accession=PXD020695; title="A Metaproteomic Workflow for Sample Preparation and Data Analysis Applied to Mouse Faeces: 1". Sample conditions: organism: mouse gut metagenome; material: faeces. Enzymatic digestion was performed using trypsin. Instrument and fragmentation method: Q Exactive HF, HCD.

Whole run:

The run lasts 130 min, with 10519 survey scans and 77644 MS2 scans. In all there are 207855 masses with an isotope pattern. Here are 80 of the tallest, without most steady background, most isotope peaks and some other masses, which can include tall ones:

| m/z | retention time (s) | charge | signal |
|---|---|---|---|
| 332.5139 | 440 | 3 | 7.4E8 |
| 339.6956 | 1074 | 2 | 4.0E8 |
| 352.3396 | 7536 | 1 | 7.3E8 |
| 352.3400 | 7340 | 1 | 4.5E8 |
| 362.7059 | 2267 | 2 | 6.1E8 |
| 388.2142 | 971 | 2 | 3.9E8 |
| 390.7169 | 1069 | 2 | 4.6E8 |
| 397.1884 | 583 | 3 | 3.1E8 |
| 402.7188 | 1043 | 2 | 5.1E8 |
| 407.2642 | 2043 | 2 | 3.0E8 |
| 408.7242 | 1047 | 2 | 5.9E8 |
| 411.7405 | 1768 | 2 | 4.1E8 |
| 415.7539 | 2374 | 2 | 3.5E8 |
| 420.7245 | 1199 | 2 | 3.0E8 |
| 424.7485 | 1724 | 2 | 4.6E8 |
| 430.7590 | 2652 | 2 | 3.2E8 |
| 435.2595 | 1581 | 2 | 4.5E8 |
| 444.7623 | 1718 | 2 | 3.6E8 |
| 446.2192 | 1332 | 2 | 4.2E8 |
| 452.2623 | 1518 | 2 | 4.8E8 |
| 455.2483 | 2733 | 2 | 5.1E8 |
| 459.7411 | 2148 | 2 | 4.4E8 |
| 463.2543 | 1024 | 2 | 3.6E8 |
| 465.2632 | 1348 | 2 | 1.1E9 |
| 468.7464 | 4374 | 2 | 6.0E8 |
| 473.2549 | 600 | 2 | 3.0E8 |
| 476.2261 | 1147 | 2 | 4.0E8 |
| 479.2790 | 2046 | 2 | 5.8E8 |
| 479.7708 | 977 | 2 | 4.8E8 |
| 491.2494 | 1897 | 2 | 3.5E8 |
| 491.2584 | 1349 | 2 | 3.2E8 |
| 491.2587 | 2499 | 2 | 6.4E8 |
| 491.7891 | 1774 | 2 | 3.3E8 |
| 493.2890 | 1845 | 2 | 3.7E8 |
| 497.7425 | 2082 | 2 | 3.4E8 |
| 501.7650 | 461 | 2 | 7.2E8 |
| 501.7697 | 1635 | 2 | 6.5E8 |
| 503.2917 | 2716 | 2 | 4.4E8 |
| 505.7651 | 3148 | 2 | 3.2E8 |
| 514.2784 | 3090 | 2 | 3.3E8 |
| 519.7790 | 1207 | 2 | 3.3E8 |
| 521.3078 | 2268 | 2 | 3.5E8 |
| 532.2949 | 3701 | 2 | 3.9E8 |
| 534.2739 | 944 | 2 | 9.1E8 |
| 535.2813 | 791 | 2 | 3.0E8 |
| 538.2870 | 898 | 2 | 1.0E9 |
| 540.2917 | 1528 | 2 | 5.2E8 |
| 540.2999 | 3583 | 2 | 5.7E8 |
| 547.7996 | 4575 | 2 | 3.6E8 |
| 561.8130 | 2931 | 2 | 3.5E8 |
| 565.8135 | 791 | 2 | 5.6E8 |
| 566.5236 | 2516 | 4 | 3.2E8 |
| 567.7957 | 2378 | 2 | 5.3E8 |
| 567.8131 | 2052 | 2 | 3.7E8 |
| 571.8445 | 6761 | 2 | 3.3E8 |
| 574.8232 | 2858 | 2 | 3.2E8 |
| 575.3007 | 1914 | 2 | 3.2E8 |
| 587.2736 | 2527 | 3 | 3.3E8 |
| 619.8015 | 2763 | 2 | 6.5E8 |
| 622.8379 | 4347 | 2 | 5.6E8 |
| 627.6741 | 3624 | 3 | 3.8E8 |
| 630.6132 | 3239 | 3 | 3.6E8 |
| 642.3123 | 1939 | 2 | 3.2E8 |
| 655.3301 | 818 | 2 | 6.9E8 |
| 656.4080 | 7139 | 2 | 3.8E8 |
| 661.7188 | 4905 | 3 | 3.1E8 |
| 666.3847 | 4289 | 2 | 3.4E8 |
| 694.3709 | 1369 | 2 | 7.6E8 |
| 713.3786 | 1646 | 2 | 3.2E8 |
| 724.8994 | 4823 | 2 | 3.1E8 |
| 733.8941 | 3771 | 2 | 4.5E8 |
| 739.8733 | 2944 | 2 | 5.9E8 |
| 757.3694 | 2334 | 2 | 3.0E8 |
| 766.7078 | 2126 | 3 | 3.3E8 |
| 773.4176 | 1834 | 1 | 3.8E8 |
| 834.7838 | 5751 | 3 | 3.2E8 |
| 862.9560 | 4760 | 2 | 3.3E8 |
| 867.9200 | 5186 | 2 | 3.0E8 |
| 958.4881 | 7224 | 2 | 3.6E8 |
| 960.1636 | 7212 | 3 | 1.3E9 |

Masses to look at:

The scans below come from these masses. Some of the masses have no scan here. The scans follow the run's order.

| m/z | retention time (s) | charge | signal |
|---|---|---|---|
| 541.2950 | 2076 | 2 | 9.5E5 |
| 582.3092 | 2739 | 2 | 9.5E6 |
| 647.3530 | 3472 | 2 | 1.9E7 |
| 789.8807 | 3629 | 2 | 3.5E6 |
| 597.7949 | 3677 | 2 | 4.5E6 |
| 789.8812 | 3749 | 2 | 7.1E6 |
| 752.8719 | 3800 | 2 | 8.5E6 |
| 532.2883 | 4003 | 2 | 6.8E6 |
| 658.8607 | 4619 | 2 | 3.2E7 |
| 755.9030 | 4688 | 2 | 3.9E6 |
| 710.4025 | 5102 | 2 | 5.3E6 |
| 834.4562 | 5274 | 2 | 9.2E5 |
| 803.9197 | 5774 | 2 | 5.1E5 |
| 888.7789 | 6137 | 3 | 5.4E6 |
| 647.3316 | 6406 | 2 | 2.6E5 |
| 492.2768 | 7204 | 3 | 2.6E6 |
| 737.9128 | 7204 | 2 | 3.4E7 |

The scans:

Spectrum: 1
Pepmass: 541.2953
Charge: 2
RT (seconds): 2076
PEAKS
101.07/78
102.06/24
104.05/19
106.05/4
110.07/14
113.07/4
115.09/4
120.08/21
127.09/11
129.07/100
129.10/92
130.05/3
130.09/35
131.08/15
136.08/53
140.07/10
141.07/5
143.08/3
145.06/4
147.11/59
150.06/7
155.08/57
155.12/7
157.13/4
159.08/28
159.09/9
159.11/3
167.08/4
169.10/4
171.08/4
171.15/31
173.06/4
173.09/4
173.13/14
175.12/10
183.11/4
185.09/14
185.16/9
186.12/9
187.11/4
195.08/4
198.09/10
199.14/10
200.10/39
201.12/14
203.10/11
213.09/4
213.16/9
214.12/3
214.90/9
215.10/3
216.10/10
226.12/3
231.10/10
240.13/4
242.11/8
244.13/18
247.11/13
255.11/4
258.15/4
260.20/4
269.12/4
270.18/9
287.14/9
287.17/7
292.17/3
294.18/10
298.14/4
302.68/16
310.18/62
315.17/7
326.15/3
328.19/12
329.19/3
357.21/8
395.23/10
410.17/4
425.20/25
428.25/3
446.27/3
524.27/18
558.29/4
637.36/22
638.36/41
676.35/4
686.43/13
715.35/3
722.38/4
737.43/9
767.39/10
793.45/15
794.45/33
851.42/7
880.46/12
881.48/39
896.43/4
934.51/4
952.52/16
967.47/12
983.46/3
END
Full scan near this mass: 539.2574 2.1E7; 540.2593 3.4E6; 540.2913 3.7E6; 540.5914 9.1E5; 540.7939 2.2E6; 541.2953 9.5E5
Peak annotations: 147.11 y(1), 310.18 y(2), 425.20 y(3), 524.27 y(4), 637.36 y(5), 793.45 y(7), 129.07 b(2), 200.10 b(3), 287.14 b(4), 129.10 y(1)-H2O, 130.09 y(1)-NH3, 292.17 y(2)-H2O, 269.12 b(4)-H2O, 326.15 b(5)-H2O, 101.07 a(2), 198.09 internal-ASG-H2O, 216.10 internal-ASG, 226.12 internal-SGV-H2O, 244.13 internal-SGV, 270.18 internal-GVL, 315.17 internal-ASGV, 328.19 internal-LVD, 357.21 internal-SGVL, 136.08 imm. Y, 638.36 y(5) 13C, 794.45 y(7) 13C
ID: GAASGVLVDYK with an M+2 precursor
Match confidence: 0.99
Runners-up: none in contention

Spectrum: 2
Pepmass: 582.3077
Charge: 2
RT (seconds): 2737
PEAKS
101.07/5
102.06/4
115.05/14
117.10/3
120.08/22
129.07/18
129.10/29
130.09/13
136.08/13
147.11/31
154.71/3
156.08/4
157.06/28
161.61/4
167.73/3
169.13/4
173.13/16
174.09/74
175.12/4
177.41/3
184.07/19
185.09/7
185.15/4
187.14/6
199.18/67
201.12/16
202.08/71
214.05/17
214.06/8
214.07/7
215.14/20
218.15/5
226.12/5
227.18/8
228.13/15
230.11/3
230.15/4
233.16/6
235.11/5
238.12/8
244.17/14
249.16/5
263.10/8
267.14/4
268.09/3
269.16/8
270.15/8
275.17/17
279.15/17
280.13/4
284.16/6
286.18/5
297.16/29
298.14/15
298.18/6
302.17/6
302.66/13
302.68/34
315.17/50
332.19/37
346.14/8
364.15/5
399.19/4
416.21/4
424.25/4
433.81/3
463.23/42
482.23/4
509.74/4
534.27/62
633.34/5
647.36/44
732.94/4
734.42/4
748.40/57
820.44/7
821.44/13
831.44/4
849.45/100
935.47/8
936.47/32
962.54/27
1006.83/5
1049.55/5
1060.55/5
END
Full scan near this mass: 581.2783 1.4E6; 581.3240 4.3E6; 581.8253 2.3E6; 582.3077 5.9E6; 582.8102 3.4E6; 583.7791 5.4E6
Peak annotations: 147.11 y(1), 218.15 y(2), 275.17 y(3), 332.19 y(4), 463.23 y(5), 534.27 y(6), 647.36 y(7), 748.40 y(8), 849.45 y(9), 962.54 y(10), 202.08 b(2), 315.17 b(3), 416.21 b(4), 129.10 y(1)-H2O, 130.09 y(1)-NH3, 201.12 y(2)-NH3, 831.44 y(9)-H2O, 184.07 b(2)-H2O, 297.16 b(3)-H2O, 298.14 b(3)-NH3, 399.19 b(4)-NH3, 174.09 a(2), 101.07 internal-GA-CO, 115.05 internal-GG, 129.07 internal-GA, 187.14 internal-LT-CO, 215.14 internal-LT, 284.16 internal-SLT-H2O, 286.18 internal-TLA, 302.17 internal-SLT
ID: NSLTTLAMGGAK
Match confidence: 0.99
Runners-up: none in contention

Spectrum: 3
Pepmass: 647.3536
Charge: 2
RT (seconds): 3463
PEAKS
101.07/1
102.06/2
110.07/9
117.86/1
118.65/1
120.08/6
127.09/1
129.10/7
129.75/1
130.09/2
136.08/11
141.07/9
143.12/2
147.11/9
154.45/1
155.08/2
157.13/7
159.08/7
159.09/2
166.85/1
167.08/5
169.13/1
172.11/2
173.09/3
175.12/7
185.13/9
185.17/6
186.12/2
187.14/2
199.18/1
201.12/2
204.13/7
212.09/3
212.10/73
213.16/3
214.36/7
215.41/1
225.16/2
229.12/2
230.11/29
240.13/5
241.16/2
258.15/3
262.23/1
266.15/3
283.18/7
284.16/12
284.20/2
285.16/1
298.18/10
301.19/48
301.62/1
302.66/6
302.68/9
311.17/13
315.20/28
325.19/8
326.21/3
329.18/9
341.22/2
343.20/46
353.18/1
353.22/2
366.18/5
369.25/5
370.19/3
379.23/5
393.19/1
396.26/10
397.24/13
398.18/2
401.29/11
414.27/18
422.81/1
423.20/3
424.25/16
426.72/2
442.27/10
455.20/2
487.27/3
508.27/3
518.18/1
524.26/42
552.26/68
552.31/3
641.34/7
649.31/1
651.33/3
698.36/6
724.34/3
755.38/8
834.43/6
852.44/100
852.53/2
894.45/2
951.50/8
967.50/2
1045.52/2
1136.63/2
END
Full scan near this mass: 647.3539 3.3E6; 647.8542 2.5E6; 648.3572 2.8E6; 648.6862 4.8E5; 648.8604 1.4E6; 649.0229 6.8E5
Peak annotations: 147.11 y(1), 204.13 y(2), 301.19 y(3), 487.27 y(4), 641.34 y(6), 698.36 y(7), 755.38 y(8), 852.44 y(9), 426.72 y(9)++, 951.50 y(10), 159.08 b(2), 230.11 b(3), 343.20 b(4), 442.27 b(5), 129.10 y(1)-H2O, 130.09 y(1)-NH3, 186.12 y(2)-H2O, 283.18 y(3)-H2O, 284.16 y(3)-NH3, 141.07 b(2)-H2O, 212.10 b(3)-H2O, 325.19 b(4)-H2O, 424.25 b(5)-H2O, 315.20 a(4), 414.27 a(5), 127.09 internal-PG-CO, 155.08 internal-PG, 157.13 internal-AL-CO, 173.09 internal-TA, 185.13 internal-AL, 185.17 internal-LV-CO, 213.16 internal-LV, 284.20 internal-ALV, 311.17 internal-VPGG, 366.18 internal-PGGPG, 398.18 internal-GPGW, 552.26 internal-PGGPGW, 159.09 imm. W
ID: GTALVPGGPGWPGK
Match confidence: 0.99
Runners-up: none in contention

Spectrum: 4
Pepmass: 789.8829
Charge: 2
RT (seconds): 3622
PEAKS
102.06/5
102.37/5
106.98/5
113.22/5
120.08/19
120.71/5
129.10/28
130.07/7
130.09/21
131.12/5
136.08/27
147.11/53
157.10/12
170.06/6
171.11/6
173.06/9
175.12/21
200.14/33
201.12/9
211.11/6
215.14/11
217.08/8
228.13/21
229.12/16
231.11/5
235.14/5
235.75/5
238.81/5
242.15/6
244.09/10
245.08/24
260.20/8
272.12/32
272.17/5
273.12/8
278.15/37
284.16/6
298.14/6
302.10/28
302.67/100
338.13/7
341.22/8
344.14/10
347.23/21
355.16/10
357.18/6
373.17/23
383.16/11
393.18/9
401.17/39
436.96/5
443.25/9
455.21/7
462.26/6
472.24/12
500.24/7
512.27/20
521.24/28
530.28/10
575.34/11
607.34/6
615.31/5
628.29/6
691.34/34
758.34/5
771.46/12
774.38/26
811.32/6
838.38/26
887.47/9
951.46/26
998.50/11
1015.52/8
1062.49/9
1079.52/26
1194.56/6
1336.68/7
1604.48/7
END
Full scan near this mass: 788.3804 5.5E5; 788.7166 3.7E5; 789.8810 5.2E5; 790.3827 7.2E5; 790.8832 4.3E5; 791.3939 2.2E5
Peak annotations: 147.11 y(1), 278.15 y(2), 393.18 y(3), 521.24 y(5), 691.34 y(7), 838.38 y(8), 951.46 y(9), 1079.52 y(10), 157.10 b(2), 272.12 b(3), 401.17 b(4), 500.24 b(5), 628.29 b(6), 130.09 y(1)-NH3, 774.38 y(8)-CH4SO, 887.47 y(9)-CH4SO, 1015.52 y(10)-CH4SO, 1062.49 y(10)-NH3, 383.16 b(4)-H2O, 129.10 a(2), 373.17 a(4), 472.24 a(5), 228.13 internal-GLG, 242.15 internal-LGA, 244.09 internal-GAD, 302.10 internal-GDE, 341.22 internal-VQI, 344.14 internal-DEV, 357.18 internal-EVQ, 102.06 imm. E
ID: VGDEVQIM[Oxidation]GLGADMK
Match confidence: 0.99
Runners-up: none in contention

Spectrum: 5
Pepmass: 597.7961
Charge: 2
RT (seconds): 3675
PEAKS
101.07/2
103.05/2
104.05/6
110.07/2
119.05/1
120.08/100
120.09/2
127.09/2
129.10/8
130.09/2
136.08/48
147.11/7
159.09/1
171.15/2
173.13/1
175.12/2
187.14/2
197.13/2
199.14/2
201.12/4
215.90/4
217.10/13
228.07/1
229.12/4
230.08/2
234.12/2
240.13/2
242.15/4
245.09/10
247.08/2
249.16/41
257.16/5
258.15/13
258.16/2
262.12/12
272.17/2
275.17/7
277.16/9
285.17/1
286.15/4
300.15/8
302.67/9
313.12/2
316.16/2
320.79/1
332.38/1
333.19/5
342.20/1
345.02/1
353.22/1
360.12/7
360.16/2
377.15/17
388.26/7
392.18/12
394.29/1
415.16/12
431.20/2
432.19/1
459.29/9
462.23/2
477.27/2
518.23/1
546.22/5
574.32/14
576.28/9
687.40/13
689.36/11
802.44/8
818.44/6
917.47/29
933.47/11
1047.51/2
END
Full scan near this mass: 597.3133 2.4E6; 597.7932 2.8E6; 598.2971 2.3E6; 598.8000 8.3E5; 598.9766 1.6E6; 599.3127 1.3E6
Peak annotations: 147.11 y(1), 275.17 y(2), 388.26 y(3), 459.29 y(4), 574.32 y(5), 687.40 y(6), 818.44 y(7), 933.47 y(8), 1047.51 y(9), 262.12 b(2), 377.15 b(3), 129.10 y(1)-H2O, 130.09 y(1)-NH3, 257.16 y(2)-H2O, 258.15 y(2)-NH3, 245.09 b(2)-NH3, 360.12 b(3)-NH3, 234.12 a(2), 201.12 internal-ID-CO, 229.12 internal-ID, 230.08 internal-ND, 242.15 internal-LQ, 247.08 internal-DM, 300.15 internal-IDA, 360.16 internal-DMI, 431.20 internal-MIDA, 101.07 imm. Q, 104.05 imm. M, 120.08 imm. F
ID: FNDMIDALQK
Match confidence: 0.99
Runners-up: none in contention

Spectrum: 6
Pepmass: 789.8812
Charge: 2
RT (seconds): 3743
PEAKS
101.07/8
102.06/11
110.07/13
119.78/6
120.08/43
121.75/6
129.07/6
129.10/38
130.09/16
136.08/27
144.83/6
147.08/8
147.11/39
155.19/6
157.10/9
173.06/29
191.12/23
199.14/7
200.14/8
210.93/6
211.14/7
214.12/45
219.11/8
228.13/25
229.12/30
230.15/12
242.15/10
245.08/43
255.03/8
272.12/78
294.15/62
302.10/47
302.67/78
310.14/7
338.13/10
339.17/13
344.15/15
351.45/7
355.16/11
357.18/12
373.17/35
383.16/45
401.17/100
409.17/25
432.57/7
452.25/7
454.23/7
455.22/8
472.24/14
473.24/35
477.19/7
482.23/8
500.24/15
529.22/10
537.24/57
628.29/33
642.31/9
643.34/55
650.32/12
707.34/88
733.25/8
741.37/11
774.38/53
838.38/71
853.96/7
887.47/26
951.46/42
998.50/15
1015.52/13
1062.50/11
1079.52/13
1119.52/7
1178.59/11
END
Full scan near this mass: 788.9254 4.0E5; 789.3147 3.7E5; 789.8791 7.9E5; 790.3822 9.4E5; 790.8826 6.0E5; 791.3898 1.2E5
Same precursor as scan 4, but 2 min later. A modification may sit on another residue here, which would move the fragments between the two sites. Recurring here: scan 4's b(3), b(4), b(5), b(6), y(1), y(8), y(9) and y(10).
Peak annotations: 147.11 y(1), 294.15 y(2), 409.17 y(3), 537.24 y(5), 650.32 y(6), 707.34 y(7), 838.38 y(8), 951.46 y(9), 1079.52 y(10), 1178.59 y(11), 157.10 b(2), 272.12 b(3), 401.17 b(4), 500.24 b(5), 628.29 b(6), 741.37 b(7), 130.09 y(1)-NH3, 230.15 y(2)-CH4SO, 473.24 y(5)-CH4SO, 643.34 y(7)-CH4SO, 774.38 y(8)-CH4SO, 887.47 y(9)-CH4SO, 1015.52 y(10)-CH4SO, 1062.50 y(10)-NH3, 383.16 b(4)-H2O, 482.23 b(5)-H2O, 129.10 a(2), 373.17 a(4), 472.24 a(5), 129.07 internal-GA, 173.06 internal-GD, 200.14 internal-VQ-CO, 228.13 internal-VQ, 229.12 internal-EV, 242.15 internal-QI, 245.08 internal-DE, 302.10 internal-GDE, 339.17 internal-EVQ-H2O, 344.15 internal-DEV, 357.18 internal-EVQ, 101.07 imm. Q, 102.06 imm. E
ID: VGDEVQIMGLGADM[Oxidation]K
Match confidence: 0.99
Runners-up: none in contention

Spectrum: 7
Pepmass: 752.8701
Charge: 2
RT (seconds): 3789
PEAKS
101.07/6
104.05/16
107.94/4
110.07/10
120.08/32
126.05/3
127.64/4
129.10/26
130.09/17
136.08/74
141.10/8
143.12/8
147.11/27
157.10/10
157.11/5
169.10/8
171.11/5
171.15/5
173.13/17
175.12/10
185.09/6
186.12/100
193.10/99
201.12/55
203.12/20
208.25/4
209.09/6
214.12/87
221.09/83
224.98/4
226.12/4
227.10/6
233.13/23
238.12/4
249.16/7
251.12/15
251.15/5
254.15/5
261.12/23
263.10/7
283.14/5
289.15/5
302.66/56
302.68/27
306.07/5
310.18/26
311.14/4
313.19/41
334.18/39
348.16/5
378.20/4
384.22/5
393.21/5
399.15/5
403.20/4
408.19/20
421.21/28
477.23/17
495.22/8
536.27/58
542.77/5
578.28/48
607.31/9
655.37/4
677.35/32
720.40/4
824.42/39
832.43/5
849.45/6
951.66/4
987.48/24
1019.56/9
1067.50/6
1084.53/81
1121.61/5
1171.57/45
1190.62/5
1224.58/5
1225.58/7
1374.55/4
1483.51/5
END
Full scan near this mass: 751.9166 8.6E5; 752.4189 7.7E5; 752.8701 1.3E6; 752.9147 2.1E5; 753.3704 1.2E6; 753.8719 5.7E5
Peak annotations: 147.11 y(1), 477.23 y(4), 578.28 y(5), 677.35 y(6), 824.42 y(7), 987.48 y(8), 1084.53 y(9), 542.77 y(9)++, 1171.57 y(10), 221.09 b(2), 334.18 b(3), 421.21 b(4), 129.10 y(1)-H2O, 130.09 y(1)-NH3, 1067.50 y(9)-NH3, 403.20 b(4)-H2O, 193.10 a(2), 393.21 a(4), 157.10 internal-SP-CO, 173.13 internal-IS-CO, 185.09 internal-SP, 201.12 internal-IS, 233.13 internal-PY-CO, 261.12 internal-PY, 283.14 internal-YF-CO, 311.14 internal-YF, 348.16 internal-SPY, 408.19 internal-PYF, 495.22 internal-SPYF, 120.08 imm. F, 136.08 imm. Y
ID: GYISPYFVTNTDK
Match confidence: 0.99
Runners-up: none in contention

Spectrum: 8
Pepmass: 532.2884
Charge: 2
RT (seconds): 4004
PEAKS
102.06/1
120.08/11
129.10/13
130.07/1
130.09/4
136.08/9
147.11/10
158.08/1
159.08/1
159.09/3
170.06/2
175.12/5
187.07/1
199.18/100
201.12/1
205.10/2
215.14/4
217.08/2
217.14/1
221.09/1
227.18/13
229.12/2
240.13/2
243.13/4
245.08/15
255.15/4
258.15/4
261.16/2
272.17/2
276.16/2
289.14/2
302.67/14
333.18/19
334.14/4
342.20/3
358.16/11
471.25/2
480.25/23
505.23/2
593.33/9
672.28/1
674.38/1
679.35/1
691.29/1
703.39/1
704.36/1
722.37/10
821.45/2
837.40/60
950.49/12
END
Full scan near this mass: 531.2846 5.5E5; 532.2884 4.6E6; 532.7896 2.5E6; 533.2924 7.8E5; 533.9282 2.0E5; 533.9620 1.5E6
Peak annotations: 147.11 y(1), 276.16 y(2), 333.18 y(3), 480.25 y(4), 593.33 y(5), 722.37 y(6), 837.40 y(7), 950.49 y(8), 227.18 b(2), 342.20 b(3), 471.25 b(4), 129.10 y(1)-H2O, 130.09 y(1)-NH3, 258.15 y(2)-H2O, 704.36 y(6)-H2O, 199.18 a(2), 159.08 internal-GE-CO, 187.07 internal-GE, 201.12 internal-ID-CO, 205.10 internal-FG, 215.14 internal-EI-CO, 217.08 internal-DE-CO, 229.12 internal-ID, 243.13 internal-EI, 245.08 internal-DE, 261.16 internal-IF, 334.14 internal-FGE, 358.16 internal-IDE, 505.23 internal-DEIF, 102.06 imm. E, 120.08 imm. F
ID: LIDEIFGEK
Match confidence: 0.99
Runners-up: none in contention

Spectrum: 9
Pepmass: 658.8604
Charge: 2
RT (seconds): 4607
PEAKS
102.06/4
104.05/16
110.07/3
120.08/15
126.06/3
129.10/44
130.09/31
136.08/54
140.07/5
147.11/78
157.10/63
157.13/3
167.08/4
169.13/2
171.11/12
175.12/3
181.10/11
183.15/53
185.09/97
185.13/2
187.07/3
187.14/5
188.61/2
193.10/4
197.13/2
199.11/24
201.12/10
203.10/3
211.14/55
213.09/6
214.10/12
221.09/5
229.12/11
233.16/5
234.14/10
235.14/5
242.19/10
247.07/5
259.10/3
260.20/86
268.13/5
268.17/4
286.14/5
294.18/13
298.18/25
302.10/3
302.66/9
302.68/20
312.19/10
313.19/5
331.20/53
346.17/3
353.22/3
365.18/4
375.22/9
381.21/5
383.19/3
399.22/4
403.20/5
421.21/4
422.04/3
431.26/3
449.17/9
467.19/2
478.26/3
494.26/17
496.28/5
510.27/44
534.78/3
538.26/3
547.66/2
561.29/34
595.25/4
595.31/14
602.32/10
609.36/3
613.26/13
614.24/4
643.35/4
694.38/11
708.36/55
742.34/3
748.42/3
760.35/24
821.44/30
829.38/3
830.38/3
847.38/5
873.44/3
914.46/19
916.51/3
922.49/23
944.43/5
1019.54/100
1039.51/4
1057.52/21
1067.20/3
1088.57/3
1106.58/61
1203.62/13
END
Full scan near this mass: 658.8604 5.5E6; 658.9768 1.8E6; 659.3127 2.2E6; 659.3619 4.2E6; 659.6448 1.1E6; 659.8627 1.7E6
Peak annotations: 147.11 y(1), 260.20 y(2), 375.22 y(3), 561.29 y(5), 708.36 y(6), 821.44 y(7), 922.49 y(8), 1019.54 y(9), 510.27 y(9)++, 1106.58 y(10), 1203.62 y(11), 602.32 y(11)++, 211.14 b(2), 298.18 b(3), 496.28 b(5), 609.36 b(6), 1057.52 b(10), 129.10 y(1)-H2O, 130.09 y(1)-NH3, 242.19 y(2)-H2O, 1088.57 y(10)-H2O, 478.26 b(5)-H2O, 1039.51 b(10)-H2O, 183.15 a(2), 157.10 internal-PS-CO, 167.08 internal-PS-H2O, 171.11 internal-PT-CO, 181.10 internal-PT-H2O, 185.09 internal-PS, 187.07 internal-GE, 199.11 internal-PT, 201.12 internal-DI-CO, 229.12 internal-DI, 268.13 internal-SPT-H2O, 286.14 internal-SPT, 294.18 internal-PTL-H2O, 302.10 internal-GED, 312.19 internal-PTL, 383.19 internal-PSPT, 399.22 internal-SPTL, 449.17 internal-FGED, 643.35 internal-PSPTLF, 102.06 imm. E, 120.08 imm. F
ID: IPSPTLFGEDIK
Match confidence: 0.99
Runners-up: none in contention

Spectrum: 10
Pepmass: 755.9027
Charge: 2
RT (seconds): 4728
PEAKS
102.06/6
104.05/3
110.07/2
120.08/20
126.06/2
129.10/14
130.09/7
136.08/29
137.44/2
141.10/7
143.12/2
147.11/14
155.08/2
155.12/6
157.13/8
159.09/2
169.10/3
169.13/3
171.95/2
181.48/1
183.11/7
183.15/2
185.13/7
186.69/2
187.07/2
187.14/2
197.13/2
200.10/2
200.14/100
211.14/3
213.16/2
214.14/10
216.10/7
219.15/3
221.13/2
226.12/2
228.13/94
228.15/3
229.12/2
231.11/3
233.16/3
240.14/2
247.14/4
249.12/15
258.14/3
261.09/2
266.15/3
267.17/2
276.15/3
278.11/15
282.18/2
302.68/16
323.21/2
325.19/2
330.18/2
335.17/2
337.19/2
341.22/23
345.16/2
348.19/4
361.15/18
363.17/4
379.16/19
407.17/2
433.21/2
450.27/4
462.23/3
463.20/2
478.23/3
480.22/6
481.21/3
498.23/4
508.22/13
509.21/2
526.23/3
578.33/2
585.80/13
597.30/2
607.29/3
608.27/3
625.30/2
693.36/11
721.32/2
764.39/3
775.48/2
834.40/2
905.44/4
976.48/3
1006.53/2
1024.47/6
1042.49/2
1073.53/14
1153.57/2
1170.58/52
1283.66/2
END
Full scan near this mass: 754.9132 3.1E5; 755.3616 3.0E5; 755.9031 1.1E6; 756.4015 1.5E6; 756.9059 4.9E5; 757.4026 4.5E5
Peak annotations: 147.11 y(1), 276.15 y(2), 478.23 y(4), 721.32 y(6), 834.40 y(7), 905.44 y(8), 976.48 y(9), 1073.53 y(10), 1170.58 y(11), 585.80 y(11)++, 1283.66 y(12), 228.13 b(2), 341.22 b(3), 129.10 y(1)-H2O, 130.09 y(1)-NH3, 258.14 y(2)-H2O, 480.22 y(9)-NH3++, 323.21 b(3)-H2O, 200.14 a(2), 141.10 internal-PA-CO, 157.13 internal-AI-CO, 169.10 internal-PA, 183.15 internal-IP-CO, 185.13 internal-AI, 187.07 internal-DA, 211.14 internal-IP, 240.14 internal-PAA, 266.15 internal-PPA, 337.19 internal-PPAA, 450.27 internal-PPAAI, 578.33 internal-PPAAIQ, 102.06 imm. E, 104.05 imm. M
ID: NIIPPAAIQDAMEK
Match confidence: 0.99
Runners-up: none in contention

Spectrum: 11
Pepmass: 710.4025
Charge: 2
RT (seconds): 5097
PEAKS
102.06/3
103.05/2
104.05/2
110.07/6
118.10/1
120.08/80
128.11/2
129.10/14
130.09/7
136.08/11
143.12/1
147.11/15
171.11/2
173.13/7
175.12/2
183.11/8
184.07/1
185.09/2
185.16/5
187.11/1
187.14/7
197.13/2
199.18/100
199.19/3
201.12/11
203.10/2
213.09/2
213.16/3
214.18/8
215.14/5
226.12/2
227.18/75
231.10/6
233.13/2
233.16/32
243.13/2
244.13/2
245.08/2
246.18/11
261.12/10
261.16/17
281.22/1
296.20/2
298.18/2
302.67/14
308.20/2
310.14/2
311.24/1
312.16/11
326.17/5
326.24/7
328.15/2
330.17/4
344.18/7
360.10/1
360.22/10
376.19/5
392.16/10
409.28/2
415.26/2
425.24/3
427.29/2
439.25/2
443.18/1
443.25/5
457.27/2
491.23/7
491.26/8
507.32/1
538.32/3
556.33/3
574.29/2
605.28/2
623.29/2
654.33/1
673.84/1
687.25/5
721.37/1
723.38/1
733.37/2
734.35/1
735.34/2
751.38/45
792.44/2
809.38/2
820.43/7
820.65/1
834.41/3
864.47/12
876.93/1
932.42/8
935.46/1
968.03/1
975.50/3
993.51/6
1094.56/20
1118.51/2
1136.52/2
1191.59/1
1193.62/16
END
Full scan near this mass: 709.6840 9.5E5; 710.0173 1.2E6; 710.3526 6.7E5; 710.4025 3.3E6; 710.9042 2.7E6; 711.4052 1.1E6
Peak annotations: 147.11 y(1), 261.16 y(2), 360.22 y(3), 491.26 y(4), 654.33 y(5), 751.38 y(6), 864.47 y(7), 993.51 y(8), 1094.56 y(9), 1193.62 y(10), 227.18 b(2), 326.24 b(3), 427.29 b(4), 556.33 b(5), 129.10 y(1)-H2O, 130.09 y(1)-NH3, 244.13 y(2)-NH3, 734.35 y(6)-NH3, 975.50 y(8)-H2O, 409.28 b(4)-H2O, 538.32 b(5)-H2O, 199.18 a(2), 173.13 internal-VT-CO, 183.11 internal-VT-H2O, 185.16 internal-IV-CO, 201.12 internal-VT, 203.10 internal-TE-CO, 213.09 internal-TE-H2O, 213.16 internal-IV, 215.14 internal-EL-CO, 231.10 internal-TE, 233.13 internal-PY-CO, 243.13 internal-EL, 261.12 internal-PY, 312.16 internal-VTE-H2O, 326.17 internal-TEL-H2O, 330.17 internal-VTE, 344.18 internal-TEL, 392.16 internal-PYM, 443.25 internal-IVTE, 491.23 internal-PYMV, 605.28 internal-PYMVN, 102.06 imm. E, 104.05 imm. M, 136.08 imm. Y
ID: IIVTELPYMVNK
Match confidence: 0.99
Runners-up: none in contention

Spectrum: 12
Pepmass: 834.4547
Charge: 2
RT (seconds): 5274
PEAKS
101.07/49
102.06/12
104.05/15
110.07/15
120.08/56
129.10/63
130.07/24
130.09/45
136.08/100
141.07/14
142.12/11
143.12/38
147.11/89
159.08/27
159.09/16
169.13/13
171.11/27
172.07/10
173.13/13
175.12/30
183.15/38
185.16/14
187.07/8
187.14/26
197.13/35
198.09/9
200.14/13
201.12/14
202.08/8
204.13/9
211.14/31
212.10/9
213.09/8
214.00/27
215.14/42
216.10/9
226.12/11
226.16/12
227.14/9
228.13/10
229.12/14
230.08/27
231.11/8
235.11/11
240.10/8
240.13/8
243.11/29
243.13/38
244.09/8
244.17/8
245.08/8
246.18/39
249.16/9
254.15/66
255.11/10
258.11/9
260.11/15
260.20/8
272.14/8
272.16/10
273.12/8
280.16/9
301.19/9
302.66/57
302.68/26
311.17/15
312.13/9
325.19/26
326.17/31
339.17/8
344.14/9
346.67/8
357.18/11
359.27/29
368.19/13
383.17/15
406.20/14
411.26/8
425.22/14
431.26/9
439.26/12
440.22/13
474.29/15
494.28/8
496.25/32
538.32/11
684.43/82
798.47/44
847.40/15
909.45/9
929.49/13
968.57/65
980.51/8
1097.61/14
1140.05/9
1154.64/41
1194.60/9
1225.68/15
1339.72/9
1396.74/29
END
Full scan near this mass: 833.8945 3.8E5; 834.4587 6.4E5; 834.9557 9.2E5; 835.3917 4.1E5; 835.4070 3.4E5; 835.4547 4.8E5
Peak annotations: 147.11 y(1), 246.18 y(2), 359.27 y(3), 474.29 y(4), 684.43 y(6), 798.47 y(7), 968.57 y(9), 1097.61 y(10), 1154.64 y(11), 1225.68 y(12), 1339.72 y(14), 1396.74 y(15), 159.08 b(2), 272.16 b(3), 1194.60 b(14), 129.10 y(1)-H2O, 130.09 y(1)-NH3, 141.07 b(2)-H2O, 254.15 b(3)-H2O, 311.17 b(4)-H2O, 368.19 b(5)-H2O, 425.22 b(6)-H2O, 496.25 b(7)-H2O, 244.17 a(3), 172.07 internal-GGG, 228.13 internal-IGG, 240.10 internal-AGE-H2O, 243.11 internal-GGGA, 244.09 internal-GEG, 258.11 internal-AGE, 325.19 internal-LNP, 326.17 internal-PLD, 357.18 internal-GEGL, 439.26 internal-PLDI, 440.22 internal-NPLD, 538.32 internal-PLDIV, 102.06 imm. E
ID: GTIGGGAGEGLNPLDIVK
Match confidence: 0.99
Runners-up: none in contention

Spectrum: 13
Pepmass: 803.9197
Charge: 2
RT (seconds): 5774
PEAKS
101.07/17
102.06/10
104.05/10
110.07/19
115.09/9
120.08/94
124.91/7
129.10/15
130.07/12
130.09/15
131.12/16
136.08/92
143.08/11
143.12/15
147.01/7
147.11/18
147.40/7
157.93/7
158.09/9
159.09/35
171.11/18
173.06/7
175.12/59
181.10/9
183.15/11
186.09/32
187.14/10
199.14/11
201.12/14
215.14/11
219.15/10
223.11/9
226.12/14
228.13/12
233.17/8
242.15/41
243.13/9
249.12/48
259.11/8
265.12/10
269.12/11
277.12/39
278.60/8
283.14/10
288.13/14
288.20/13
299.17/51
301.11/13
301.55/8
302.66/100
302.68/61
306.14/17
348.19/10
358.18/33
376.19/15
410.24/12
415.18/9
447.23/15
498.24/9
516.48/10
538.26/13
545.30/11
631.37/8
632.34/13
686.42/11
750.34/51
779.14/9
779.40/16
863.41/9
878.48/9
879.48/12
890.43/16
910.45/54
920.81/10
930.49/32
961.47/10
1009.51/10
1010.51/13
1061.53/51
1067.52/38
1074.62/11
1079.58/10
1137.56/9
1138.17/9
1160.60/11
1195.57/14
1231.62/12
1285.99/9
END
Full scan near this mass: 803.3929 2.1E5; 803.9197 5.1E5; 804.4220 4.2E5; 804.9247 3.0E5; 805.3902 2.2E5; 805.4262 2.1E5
Peak annotations: 175.12 y(1), 538.26 y(4), 750.34 y(6), 1067.52 y(9), 1195.57 y(11), 242.15 b(2), 299.17 b(3), 158.09 y(1)-NH3, 186.09 internal-GAG, 228.13 internal-GIG, 101.07 imm. Q, 120.08 imm. F
ID: IQGIGAGFIPDTFDR
Match confidence: 0.98
Runners-up: none in contention

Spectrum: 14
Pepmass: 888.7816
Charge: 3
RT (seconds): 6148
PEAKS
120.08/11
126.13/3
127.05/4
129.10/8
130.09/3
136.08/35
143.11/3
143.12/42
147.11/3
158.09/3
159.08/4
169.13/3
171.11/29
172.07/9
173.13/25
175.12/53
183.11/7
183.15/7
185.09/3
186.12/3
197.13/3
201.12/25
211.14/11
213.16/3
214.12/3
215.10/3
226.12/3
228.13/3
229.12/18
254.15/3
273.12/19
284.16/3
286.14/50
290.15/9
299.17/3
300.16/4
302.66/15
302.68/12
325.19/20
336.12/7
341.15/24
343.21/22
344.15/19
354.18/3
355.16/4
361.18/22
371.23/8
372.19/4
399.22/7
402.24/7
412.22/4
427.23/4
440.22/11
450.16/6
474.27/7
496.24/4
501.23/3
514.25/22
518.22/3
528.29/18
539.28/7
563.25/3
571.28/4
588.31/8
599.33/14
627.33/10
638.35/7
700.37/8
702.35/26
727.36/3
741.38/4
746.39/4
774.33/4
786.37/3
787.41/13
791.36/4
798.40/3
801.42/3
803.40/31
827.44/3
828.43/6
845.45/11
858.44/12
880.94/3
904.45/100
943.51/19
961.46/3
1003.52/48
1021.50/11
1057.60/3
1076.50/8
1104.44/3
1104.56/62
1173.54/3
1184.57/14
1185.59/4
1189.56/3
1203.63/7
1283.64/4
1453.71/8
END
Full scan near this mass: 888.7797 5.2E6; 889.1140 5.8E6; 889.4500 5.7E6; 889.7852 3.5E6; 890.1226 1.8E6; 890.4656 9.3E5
Peak annotations: 147.11 y(1), 943.51 y(9), 1203.63 y(11), 171.11 b(2), 228.13 b(3), 299.17 b(4), 427.23 b(6), 129.10 y(1)-H2O, 130.09 y(1)-NH3, 143.12 a(2), 136.08 imm. Y
ID: VAGAGAVGLGGDYDGVTM[Oxidation]LPVGLEDVSK with an M+1 precursor
Match confidence: 0.30
Runners-up: another sequence or form (0.70)

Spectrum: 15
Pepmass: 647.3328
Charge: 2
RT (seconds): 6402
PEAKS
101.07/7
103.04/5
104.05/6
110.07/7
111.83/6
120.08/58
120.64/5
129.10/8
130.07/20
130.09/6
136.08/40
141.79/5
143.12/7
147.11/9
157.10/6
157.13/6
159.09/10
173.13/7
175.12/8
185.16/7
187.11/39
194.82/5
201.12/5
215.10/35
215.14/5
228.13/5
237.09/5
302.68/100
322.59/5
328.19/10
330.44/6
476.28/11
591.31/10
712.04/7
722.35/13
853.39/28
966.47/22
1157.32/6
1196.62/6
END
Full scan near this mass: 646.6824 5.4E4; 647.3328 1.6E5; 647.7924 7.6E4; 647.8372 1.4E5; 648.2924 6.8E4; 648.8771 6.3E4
Peak annotations: 175.12 y(1), 476.28 y(4), 591.31 y(5), 722.35 y(6), 853.39 y(7), 966.47 y(8), 215.10 b(2), 328.19 b(3), 187.11 a(2), 104.05 imm. M
ID: DVLLMMDSLTR
Match confidence: 0.99
Runners-up: none in contention

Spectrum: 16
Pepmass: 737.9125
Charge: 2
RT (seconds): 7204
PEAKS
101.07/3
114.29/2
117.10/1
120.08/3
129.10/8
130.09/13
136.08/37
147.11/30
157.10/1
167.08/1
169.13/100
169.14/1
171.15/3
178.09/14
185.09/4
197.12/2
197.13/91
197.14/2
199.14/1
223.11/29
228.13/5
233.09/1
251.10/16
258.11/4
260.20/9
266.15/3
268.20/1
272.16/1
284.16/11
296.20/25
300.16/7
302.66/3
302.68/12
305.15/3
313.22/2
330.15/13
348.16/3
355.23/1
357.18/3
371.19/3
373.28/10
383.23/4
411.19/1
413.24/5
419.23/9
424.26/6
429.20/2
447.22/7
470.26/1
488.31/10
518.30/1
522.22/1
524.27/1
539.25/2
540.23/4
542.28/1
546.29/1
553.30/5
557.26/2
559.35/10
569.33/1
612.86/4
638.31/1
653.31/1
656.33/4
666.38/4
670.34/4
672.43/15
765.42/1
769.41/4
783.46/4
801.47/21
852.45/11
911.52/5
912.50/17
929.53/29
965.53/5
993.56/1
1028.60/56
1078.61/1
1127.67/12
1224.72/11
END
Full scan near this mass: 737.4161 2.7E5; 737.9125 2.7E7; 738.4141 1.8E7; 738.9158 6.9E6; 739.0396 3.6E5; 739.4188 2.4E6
Peak annotations: 147.11 y(1), 260.20 y(2), 373.28 y(3), 488.31 y(4), 559.35 y(5), 672.43 y(6), 801.47 y(7), 929.53 y(8), 1028.60 y(9), 1127.67 y(10), 1224.72 y(11), 612.86 y(11)++, 251.10 b(2), 348.16 b(3), 447.22 b(4), 546.29 b(5), 129.10 y(1)-H2O, 130.09 y(1)-NH3, 783.46 y(7)-H2O, 911.52 y(8)-H2O, 912.50 y(8)-NH3, 233.09 b(2)-H2O, 330.15 b(3)-H2O, 223.11 a(2), 419.23 a(4), 518.30 a(5), 157.10 internal-SP-CO, 167.08 internal-SP-H2O, 169.13 internal-PV-CO, 171.15 internal-VV-CO, 185.09 internal-SP, 197.13 internal-PV, 199.14 internal-VV, 228.13 internal-VQ, 258.11 internal-QE, 266.15 internal-SPV-H2O, 284.16 internal-SPV, 296.20 internal-PVV, 300.16 internal-LAD, 357.18 internal-VQE, 371.19 internal-QEL, 383.23 internal-SPVV, 413.24 internal-LADL, 424.26 internal-PVVQ, 429.20 internal-ELAD, 470.26 internal-VQEL, 553.30 internal-PVVQE, 666.38 internal-PVVQEL, 101.07 imm. Q, 136.08 imm. Y
ID: YSPVVQELADLIK
Match confidence: 0.99
Runners-up: none in contention

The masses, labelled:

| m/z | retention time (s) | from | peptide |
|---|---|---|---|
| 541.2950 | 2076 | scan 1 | GAASGVLVDYK with an M+2 precursor |
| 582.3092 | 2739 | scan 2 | NSLTTLAMGGAK |
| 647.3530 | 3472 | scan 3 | GTALVPGGPGWPGK |
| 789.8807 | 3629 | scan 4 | VGDEVQIM[Oxidation]GLGADMK |
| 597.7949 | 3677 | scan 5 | FNDMIDALQK |
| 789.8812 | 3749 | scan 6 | VGDEVQIMGLGADM[Oxidation]K |
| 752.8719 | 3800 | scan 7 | GYISPYFVTNTDK |
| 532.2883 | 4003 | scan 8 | LIDEIFGEK |
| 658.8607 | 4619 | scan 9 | IPSPTLFGEDIK |
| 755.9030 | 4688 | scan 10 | NIIPPAAIQDAMEK |
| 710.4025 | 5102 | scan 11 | IIVTELPYMVNK |
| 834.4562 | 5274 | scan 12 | GTIGGGAGEGLNPLDIVK |
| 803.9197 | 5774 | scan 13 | IQGIGAGFIPDTFDR |
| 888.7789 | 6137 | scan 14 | VAGAGAVGLGGDYDGVTM[Oxidation]LPVGLEDVSK with an M+1 precursor (only a guess) |
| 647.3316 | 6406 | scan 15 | DVLLMMDSLTR |
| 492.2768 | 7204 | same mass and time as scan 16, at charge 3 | YSPVVQELADLIK |
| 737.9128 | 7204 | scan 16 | YSPVVQELADLIK |